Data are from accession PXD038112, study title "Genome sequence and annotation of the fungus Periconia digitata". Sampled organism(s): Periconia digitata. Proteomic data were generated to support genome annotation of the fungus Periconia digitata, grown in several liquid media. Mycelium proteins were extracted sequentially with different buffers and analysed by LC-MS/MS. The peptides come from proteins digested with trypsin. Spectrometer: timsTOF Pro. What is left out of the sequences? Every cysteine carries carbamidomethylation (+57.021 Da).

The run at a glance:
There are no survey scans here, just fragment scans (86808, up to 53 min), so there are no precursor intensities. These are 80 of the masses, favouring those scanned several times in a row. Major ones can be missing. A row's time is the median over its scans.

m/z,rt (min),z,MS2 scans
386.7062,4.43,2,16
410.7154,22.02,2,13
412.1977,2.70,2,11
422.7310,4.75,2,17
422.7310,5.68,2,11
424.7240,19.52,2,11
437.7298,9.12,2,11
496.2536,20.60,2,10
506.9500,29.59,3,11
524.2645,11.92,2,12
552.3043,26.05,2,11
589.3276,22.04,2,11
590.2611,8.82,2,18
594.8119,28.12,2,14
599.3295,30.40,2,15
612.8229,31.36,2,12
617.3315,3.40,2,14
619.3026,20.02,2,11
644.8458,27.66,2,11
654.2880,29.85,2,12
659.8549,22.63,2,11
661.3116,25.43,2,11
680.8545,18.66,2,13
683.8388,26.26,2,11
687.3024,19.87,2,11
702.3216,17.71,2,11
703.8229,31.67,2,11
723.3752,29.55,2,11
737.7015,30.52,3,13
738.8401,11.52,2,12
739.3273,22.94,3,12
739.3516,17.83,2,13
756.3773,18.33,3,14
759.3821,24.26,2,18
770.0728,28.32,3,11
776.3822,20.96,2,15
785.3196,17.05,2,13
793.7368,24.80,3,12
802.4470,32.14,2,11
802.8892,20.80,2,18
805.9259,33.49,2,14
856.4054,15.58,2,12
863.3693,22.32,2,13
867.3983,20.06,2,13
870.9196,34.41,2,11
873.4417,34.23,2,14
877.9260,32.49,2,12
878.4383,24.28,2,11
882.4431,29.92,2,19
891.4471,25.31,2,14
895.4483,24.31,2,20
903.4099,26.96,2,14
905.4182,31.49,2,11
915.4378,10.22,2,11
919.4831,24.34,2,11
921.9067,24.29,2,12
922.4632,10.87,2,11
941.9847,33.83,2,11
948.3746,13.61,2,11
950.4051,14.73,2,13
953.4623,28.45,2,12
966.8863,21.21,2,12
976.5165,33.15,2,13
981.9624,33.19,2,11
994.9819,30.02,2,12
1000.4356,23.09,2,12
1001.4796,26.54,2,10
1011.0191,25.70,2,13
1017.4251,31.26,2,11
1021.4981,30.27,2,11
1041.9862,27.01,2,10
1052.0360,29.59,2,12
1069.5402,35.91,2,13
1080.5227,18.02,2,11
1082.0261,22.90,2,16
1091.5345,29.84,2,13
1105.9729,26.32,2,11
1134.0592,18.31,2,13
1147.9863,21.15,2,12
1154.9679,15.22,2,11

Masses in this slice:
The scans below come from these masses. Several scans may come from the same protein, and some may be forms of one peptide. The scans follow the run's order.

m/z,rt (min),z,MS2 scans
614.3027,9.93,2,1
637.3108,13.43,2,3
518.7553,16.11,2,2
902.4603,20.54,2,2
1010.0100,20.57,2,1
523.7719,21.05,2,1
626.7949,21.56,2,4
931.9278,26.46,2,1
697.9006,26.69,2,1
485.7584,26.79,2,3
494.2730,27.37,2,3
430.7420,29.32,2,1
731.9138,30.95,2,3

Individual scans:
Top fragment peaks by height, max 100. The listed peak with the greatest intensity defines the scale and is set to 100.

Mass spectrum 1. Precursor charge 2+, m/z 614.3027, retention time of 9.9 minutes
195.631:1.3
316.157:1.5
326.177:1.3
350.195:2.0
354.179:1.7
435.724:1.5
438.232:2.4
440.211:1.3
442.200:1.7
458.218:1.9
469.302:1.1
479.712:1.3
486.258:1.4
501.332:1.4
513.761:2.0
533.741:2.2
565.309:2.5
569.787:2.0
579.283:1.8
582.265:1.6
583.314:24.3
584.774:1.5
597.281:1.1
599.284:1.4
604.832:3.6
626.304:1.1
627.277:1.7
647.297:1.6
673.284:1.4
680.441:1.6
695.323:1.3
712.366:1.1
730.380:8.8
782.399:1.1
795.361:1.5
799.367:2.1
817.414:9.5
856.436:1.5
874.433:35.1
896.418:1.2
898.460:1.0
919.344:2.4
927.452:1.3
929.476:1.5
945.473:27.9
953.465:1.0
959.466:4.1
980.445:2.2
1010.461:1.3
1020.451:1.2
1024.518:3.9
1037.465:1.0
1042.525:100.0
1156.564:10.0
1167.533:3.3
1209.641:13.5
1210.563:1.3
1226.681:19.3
Fragment ions: 486.26 y4, 583.31 y5, 730.38 y6, 817.41 y7, 874.43 y8, 945.47 y9, 1042.53 y10, 1156.56 y11, 354.18 b4, 440.21 b9++, 980.45 b10, 565.31 y5-H2O, 712.37 y6-H2O, 856.44 y8-H2O, 927.45 y9-H2O, 1024.52 y10-H2O, 569.79 y11-H2O++, 627.28 b7-H2O, 326.18 a4
What it could be:
1. ANPAGSFPHTTK	0.99
From: EF-hand domain-containing protein (PDIGIT_LOCUS3754, A0A9W4XMP6)

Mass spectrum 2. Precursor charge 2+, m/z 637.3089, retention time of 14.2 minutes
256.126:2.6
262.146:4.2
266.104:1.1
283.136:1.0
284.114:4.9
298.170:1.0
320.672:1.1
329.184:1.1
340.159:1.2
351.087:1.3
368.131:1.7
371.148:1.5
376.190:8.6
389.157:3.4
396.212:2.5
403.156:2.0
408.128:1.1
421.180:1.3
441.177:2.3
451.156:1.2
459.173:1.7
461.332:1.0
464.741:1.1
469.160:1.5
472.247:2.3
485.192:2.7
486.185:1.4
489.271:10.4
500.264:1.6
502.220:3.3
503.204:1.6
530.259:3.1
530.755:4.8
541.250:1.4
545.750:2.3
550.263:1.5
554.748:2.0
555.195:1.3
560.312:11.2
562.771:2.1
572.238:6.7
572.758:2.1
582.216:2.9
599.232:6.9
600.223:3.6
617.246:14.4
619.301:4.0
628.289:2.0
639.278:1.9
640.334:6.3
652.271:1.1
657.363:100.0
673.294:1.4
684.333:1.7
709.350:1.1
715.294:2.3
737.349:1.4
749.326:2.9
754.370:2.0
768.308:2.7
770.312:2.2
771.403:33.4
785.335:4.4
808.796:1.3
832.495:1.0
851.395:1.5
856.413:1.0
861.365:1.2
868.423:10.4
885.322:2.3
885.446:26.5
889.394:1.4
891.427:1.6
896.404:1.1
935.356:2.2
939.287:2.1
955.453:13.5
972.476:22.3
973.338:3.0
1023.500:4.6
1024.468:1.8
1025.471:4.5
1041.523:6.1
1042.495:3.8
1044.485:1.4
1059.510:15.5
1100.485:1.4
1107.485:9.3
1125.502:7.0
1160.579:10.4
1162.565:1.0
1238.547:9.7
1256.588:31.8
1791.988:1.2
Fragment ions: 262.15 y2, 376.19 y3, 489.27 y4, 560.31 y5, 657.36 y6, 329.18 y6++, 771.40 y7, 885.45 y8, 972.48 y9, 1059.51 y10, 530.26 y10++, 503.20 b5, 617.25 b6, 785.34 b8, 472.25 y4-NH3, 640.33 y6-NH3, 320.67 y6-NH3++, 754.37 y7-NH3, 868.42 y8-NH3, 955.45 y9-NH3, 371.15 b4-H2O, 485.19 b5-H2O, 599.23 b6-H2O, 600.22 b6-NH3, 768.31 b8-NH3, 283.14 internal NPA, 403.16 internal SSNN
What it could be:
1. (+42.01)-ATSSNNPALNSR	0.99
From: EF-hand domain-containing protein (PDIGIT_LOCUS3754, A0A9W4XMP6)

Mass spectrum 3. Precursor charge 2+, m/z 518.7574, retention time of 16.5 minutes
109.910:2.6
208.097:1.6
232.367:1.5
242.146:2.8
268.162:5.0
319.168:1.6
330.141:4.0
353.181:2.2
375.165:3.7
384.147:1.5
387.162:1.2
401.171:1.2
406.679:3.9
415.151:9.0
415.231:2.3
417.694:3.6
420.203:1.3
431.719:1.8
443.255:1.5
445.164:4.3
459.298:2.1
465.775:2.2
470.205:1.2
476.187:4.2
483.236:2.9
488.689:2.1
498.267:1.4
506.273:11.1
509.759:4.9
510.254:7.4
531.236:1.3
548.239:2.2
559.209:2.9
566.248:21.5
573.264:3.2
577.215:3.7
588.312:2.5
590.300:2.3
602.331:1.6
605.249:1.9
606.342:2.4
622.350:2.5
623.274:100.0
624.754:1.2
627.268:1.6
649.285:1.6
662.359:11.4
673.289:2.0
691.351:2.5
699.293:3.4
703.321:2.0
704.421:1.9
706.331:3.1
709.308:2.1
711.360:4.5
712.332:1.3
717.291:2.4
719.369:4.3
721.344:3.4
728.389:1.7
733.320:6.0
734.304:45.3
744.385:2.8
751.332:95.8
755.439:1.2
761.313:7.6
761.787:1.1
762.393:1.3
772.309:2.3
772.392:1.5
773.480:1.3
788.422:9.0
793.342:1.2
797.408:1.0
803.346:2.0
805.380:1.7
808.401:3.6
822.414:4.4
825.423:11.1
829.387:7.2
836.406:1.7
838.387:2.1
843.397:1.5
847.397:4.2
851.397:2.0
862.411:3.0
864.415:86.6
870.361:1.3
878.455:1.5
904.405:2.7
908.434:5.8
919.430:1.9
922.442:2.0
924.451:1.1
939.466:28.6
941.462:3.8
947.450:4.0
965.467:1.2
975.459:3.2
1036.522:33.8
Fragment ions: 566.25 y4, 623.27 y5, 751.33 y6, 864.42 y7, 965.47 y8, 483.24 y8++, 401.17 y3-H2O, 548.24 y4-H2O, 733.32 y6-H2O, 734.30 y6-NH3, 847.40 y7-NH3, 947.45 y8-H2O, 268.16 b3-H2O, 242.15 internal LQ
What it could be:
1. ATLQGFEDR	0.90
From: Uncharacterized protein (PDIGIT_LOCUS3029, A0A9W4U7U0)

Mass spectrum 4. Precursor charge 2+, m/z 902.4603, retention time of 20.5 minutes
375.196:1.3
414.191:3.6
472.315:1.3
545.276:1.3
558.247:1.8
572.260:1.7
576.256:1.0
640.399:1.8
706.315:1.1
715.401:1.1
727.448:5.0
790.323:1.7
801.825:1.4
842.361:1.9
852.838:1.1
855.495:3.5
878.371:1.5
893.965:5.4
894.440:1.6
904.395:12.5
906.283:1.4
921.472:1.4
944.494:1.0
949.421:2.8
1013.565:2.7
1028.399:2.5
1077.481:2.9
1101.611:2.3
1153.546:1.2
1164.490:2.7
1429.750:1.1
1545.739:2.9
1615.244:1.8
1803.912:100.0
Fragment ions: 472.32 y4, 640.40 y6, 727.45 y7, 855.50 y8, 1013.57 y10, 1429.75 y15, 576.26 b7, 878.37 b10, 949.42 b11, 1077.48 b12, 1164.49 b13, 414.19 b5-H2O, 558.25 b7-H2O, 893.97 parent-NH3++, 1803.91 parent
What it could be:
1. SSSIGGSQSSAQSPALLAR	0.90
From: DASH complex subunit DAD2 (PDIGIT_LOCUS11519, A0A9W4XUR2)

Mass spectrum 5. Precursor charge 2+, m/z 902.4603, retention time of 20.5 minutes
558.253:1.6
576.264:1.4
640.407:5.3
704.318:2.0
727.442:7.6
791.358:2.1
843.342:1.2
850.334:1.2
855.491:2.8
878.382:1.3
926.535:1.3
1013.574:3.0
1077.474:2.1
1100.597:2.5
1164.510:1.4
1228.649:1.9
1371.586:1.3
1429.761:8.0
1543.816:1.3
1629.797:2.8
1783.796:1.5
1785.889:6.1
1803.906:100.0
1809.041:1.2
Same precursor as scan 4 and at about the same time. The peaks in common include scan 4's b7, b10, b12, b13, y6, y7, y8 and y10.
Fragment ions: 640.41 y6, 727.44 y7, 855.49 y8, 926.54 y9, 1013.57 y10, 1100.60 y11, 1228.65 y12, 576.26 b7, 704.32 b8, 791.36 b9, 878.38 b10, 1077.47 b12, 1164.51 b13, 1629.80 b18, 558.25 b7-H2O, 1803.91 parent
What it could be:
1. SSSIGGSQSSAQSPALLAR	0.99
From: DASH complex subunit DAD2 (PDIGIT_LOCUS11519, A0A9W4XUR2)

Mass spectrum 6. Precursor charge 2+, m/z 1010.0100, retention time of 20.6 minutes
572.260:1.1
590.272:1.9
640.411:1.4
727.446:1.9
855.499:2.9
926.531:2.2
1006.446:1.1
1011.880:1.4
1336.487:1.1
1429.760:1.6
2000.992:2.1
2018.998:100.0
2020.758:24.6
Relative to scan 4, the neutral mass is about 215.10 Da heavier. The peaks in common include scan 4's y6, y7, y8 and y15.
Fragment ions: 640.41 y6, 727.45 y7, 855.50 y8, 926.53 y9, 1429.76 y15, 590.27 b6, 1006.45 b11, 572.26 b6-H2O, 2019.00 parent
What it could be:
1. SQSSSIGGSQSSAQSPALLAR	0.90
From: DASH complex subunit DAD2 (PDIGIT_LOCUS11519, A0A9W4XUR2)

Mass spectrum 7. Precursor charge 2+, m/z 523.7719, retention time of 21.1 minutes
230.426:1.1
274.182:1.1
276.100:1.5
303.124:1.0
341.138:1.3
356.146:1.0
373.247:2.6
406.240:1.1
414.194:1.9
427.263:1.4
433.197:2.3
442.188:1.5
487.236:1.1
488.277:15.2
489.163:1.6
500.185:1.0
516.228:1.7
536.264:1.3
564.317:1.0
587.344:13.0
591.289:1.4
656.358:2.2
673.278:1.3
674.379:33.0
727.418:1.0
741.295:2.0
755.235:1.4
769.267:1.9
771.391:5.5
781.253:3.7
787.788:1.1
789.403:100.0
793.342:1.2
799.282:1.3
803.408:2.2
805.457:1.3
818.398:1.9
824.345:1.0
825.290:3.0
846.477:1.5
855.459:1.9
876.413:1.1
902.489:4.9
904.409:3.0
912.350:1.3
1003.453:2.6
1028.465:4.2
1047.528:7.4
Fragment ions: 274.18 y2, 373.25 y3, 488.28 y4, 587.34 y5, 674.38 y6, 789.40 y7, 902.49 y8, 656.36 y6-H2O, 771.39 y7-H2O, 442.19 b5-H2O
What it could be:
1. SGIDSVDVVR	0.99
From: Thiolase-like protein type 1 additional C-terminal domain-containing protein (PDIGIT_LOCUS2266, A0A9W4U6D5)

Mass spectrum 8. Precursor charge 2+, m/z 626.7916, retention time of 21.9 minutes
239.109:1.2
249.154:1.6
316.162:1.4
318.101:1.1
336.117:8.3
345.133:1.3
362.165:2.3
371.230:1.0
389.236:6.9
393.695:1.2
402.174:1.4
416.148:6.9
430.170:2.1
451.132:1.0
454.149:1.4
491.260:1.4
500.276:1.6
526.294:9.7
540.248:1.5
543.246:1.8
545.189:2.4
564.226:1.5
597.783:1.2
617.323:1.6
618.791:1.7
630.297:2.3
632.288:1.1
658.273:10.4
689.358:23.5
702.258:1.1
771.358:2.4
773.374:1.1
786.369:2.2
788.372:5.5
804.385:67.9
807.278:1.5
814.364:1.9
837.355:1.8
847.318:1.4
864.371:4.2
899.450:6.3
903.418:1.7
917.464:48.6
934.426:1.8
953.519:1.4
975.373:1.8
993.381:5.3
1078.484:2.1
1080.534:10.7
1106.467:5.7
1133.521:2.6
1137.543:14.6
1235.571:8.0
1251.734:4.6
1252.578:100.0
Fragment ions: 389.24 y3, 526.29 y4, 689.36 y5, 804.39 y6, 917.46 y7, 1080.53 y8, 1137.54 y9, 336.12 b3, 564.23 b5, 993.38 b8, 1106.47 b9, 371.23 y3-H2O, 786.37 y6-H2O, 393.70 y6-H2O++, 899.45 y7-H2O, 318.10 b3-H2O, 975.37 b8-H2O, 1252.58 parent, 430.17 internal YHE
What it could be:
1. DGYIDYHELK	0.99
From: EF-hand domain-containing protein (PDIGIT_LOCUS3754, A0A9W4XMP6)

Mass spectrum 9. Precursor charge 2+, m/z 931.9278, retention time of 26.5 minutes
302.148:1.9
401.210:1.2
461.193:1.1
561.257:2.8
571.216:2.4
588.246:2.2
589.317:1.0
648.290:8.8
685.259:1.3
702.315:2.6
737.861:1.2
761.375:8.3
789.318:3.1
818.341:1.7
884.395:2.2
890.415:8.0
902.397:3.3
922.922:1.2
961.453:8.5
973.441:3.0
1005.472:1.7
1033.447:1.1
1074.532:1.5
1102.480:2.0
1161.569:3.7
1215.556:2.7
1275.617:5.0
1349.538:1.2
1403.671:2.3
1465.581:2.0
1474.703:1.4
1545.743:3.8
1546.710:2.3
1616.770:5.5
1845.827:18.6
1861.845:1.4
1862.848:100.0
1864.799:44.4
Fragment ions: 561.26 y4, 648.29 y5, 761.38 y6, 890.42 y7, 961.45 y8, 1074.53 y9, 1161.57 y10, 1275.62 y11, 1403.67 y12, 1474.70 y13, 737.86 y13++, 1545.74 y14, 1616.77 y15, 588.25 b6, 789.32 b8, 902.40 b9, 973.44 b10, 1102.48 b11, 1215.56 b12, 571.22 b6-NH3, 685.26 b7-NH3, 884.40 b9-H2O, 922.92 parent-H2O++, 1862.85 parent
What it could be:
1. MDAAAQNSLAELSEEQR	0.99
From: EF-hand domain-containing protein (PDIGIT_LOCUS3754, A0A9W4XMP6)

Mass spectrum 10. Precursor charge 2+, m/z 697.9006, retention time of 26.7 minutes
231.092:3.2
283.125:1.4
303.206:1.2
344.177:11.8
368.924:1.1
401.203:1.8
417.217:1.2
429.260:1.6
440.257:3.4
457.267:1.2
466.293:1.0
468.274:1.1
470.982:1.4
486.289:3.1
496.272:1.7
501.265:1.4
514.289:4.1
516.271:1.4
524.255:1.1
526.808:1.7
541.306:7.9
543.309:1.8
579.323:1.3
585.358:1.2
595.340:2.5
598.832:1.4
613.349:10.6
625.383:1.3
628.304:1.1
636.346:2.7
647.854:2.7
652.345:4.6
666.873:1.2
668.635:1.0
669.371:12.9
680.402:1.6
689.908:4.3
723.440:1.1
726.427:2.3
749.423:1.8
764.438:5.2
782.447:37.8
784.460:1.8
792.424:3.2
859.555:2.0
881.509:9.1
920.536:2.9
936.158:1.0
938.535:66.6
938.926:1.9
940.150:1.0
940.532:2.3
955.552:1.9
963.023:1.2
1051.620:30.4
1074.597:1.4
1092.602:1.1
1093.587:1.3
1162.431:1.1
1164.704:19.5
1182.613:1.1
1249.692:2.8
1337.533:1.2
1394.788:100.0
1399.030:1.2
Fragment ions: 303.21 y3, 440.26 y4, 541.31 y5, 669.37 y6, 782.45 y7, 881.51 y8, 938.54 y9, 1051.62 y10, 1164.70 y11, 231.09 b2, 344.18 b3, 457.27 b4, 514.29 b5, 613.35 b6, 726.43 b7, 955.55 b9, 1092.60 b10, 652.35 y6-NH3, 764.44 y7-H2O, 920.54 y9-H2O, 496.27 b5-H2O, 595.34 b6-H2O, 1074.60 b10-H2O, 486.29 a5, 585.36 a6, 1394.79 parent
What it could be:
1. TEILGVLQTHGVK	0.99
From: EF-hand domain-containing protein (PDIGIT_LOCUS3754, A0A9W4XMP6)

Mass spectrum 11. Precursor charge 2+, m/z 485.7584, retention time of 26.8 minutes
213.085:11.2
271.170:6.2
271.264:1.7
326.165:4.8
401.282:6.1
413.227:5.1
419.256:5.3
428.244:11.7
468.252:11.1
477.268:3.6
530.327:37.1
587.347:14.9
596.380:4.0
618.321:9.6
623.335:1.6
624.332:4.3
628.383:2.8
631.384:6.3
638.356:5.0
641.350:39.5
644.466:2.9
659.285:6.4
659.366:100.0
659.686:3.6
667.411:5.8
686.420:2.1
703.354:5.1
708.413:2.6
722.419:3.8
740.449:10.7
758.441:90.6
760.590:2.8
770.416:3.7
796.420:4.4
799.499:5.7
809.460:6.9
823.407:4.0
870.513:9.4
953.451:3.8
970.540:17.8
Fragment ions: 401.28 y3, 530.33 y4, 659.37 y5, 758.44 y6, 428.24 y7++, 213.09 b2, 796.42 b7, 271.17 y2-NH3, 641.35 y5-H2O
What it could be:
1. DPVEEIIR	0.99
From: EF-hand domain-containing protein (PDIGIT_LOCUS3754, A0A9W4XMP6)

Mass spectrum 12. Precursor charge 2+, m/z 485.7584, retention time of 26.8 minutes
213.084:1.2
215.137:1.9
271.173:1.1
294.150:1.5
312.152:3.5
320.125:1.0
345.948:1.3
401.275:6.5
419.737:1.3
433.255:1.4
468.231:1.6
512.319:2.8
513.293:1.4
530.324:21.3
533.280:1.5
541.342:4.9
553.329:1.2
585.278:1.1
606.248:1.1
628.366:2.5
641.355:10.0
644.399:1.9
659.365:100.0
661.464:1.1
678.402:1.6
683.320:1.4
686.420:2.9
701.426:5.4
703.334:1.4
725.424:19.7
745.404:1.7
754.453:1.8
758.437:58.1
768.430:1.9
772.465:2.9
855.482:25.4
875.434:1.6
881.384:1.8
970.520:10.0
Same precursor as scan 11 and at about the same time. Shared peaks include scan 11's b2, y4, y5 and y6.
Fragment ions: 530.32 y4, 659.37 y5, 758.44 y6, 855.48 y7, 213.08 b2, 312.15 b3, 683.32 b6, 271.17 y2-NH3, 512.32 y4-H2O, 513.29 y4-NH3, 641.36 y5-H2O, 419.74 y7-NH3++
What it could be:
1. DPVEEIIR	0.99
From: EF-hand domain-containing protein (PDIGIT_LOCUS3754, A0A9W4XMP6)

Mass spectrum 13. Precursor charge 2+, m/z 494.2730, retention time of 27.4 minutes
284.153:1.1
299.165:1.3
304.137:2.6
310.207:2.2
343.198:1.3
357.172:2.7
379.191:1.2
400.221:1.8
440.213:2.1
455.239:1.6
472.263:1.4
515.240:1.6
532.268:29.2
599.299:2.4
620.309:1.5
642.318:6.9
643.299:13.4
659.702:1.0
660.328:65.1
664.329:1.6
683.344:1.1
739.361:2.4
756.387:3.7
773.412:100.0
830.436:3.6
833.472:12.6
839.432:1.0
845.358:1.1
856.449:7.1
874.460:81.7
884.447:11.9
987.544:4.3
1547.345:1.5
Fragment ions: 532.27 y4, 660.33 y5, 773.41 y6, 874.46 y7, 400.22 y3-NH3, 515.24 y4-NH3, 642.32 y5-H2O, 643.30 y5-NH3, 756.39 y6-NH3, 856.45 y7-H2O, 310.21 b3-H2O, 987.54 parent, 343.20 internal TLQ
What it could be:
1. ITLQDLER	0.95
From: EF-hand domain-containing protein (PDIGIT_LOCUS3754, A0A9W4XMP6)

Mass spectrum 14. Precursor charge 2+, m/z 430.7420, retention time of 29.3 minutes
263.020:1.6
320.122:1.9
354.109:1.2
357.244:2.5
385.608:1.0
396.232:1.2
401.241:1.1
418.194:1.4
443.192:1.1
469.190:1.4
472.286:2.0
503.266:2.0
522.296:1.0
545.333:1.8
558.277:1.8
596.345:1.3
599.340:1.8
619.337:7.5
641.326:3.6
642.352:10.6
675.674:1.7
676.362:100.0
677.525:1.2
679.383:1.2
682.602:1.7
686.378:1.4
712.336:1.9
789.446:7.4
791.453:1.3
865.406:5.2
Fragment ions: 357.24 y3, 472.29 y4, 619.34 y5, 676.36 y6, 789.45 y7, 320.12 internal GFD
What it could be:
1. ALGFDLPK	0.99
From: EF-hand domain-containing protein (PDIGIT_LOCUS3754, A0A9W4XMP6)

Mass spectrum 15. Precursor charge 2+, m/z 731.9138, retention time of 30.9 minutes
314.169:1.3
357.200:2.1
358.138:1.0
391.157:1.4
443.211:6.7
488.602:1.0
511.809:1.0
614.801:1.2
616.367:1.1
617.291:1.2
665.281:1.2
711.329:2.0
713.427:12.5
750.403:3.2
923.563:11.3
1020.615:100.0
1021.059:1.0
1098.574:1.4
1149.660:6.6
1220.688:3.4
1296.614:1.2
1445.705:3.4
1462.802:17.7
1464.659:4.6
Fragment ions: 713.43 y6, 923.56 y8, 1020.62 y9, 1149.66 y10, 1220.69 y11, 314.17 b3, 443.21 b4, 750.40 b7
What it could be:
1. LEAEPPLPQTLVR	0.99
From: DASH complex subunit DAD2 (PDIGIT_LOCUS11519, A0A9W4XUR2)

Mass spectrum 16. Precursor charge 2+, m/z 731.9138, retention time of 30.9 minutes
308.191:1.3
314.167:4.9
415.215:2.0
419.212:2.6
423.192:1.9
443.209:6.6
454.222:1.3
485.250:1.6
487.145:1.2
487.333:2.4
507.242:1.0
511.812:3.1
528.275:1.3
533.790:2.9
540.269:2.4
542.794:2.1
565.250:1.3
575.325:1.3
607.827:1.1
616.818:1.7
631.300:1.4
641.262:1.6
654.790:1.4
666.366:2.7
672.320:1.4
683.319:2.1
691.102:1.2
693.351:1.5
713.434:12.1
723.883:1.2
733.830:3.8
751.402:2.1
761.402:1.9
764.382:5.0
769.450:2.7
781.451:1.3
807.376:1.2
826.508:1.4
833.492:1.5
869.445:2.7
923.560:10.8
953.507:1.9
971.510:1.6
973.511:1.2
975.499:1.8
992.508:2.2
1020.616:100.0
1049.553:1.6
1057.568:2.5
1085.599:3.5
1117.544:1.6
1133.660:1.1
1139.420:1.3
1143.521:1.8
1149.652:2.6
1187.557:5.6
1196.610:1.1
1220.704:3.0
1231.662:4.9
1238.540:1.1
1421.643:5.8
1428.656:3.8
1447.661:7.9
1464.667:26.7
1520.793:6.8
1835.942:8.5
Same precursor as scan 15 and at about the same time. The peaks in common include scan 15's b3, b4, y6, y8, y9, y10 and y11.
Fragment ions: 713.43 y6, 826.51 y7, 923.56 y8, 1020.62 y9, 1149.65 y10, 575.33 y10++, 1220.70 y11, 314.17 b3, 443.21 b4, 540.27 b5, 975.50 b9, 666.37 y12-H2O++, 415.22 a4
What it could be:
1. LEAEPPLPQTLVR	0.99
From: DASH complex subunit DAD2 (PDIGIT_LOCUS11519, A0A9W4XUR2)

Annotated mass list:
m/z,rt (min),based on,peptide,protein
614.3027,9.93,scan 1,ANPAGSFPHTTK,EF-hand domain-containing protein (A0A9W4XMP6)
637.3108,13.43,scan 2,(+42.01)-ATSSNNPALNSR,EF-hand domain-containing protein (A0A9W4XMP6)
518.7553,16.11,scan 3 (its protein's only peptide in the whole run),ATLQGFEDR,Uncharacterized protein (A0A9W4U7U0) (rests on one peptide)
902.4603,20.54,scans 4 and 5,SSSIGGSQSSAQSPALLAR,DASH complex subunit DAD2 (A0A9W4XUR2)
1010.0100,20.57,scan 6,SQSSSIGGSQSSAQSPALLAR,DASH complex subunit DAD2 (A0A9W4XUR2)
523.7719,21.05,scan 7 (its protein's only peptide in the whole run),SGIDSVDVVR,Thiolase-like protein type 1 additional C-terminal domain-containing protein (A0A9W4U6D5) (rests on one peptide)
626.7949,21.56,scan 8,DGYIDYHELK,EF-hand domain-containing protein (A0A9W4XMP6)
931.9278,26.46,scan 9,MDAAAQNSLAELSEEQR,EF-hand domain-containing protein (A0A9W4XMP6)
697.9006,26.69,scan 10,TEILGVLQTHGVK,EF-hand domain-containing protein (A0A9W4XMP6)
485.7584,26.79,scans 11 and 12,DPVEEIIR,EF-hand domain-containing protein (A0A9W4XMP6)
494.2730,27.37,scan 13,ITLQDLER,EF-hand domain-containing protein (A0A9W4XMP6)
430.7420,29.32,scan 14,ALGFDLPK,EF-hand domain-containing protein (A0A9W4XMP6)
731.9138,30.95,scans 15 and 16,LEAEPPLPQTLVR,DASH complex subunit DAD2 (A0A9W4XUR2)

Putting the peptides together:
- Scans 1, 2, 8, 9, 10, 11, 12, 13 and 14: 8 peptides of EF-hand domain-containing protein (PDIGIT_LOCUS3754, A0A9W4XMP6). These scans cover residues 2-13, 32-43, 66-82, 97-106, 111-131, 175-182 and 195-202 of its 242 residues.
- Scans 4, 5, 6, 15 and 16: 3 peptides of DASH complex subunit DAD2 (PDIGIT_LOCUS11519, A0A9W4XUR2). These scans cover residues 14-34 and 110-122 of its 142 residues.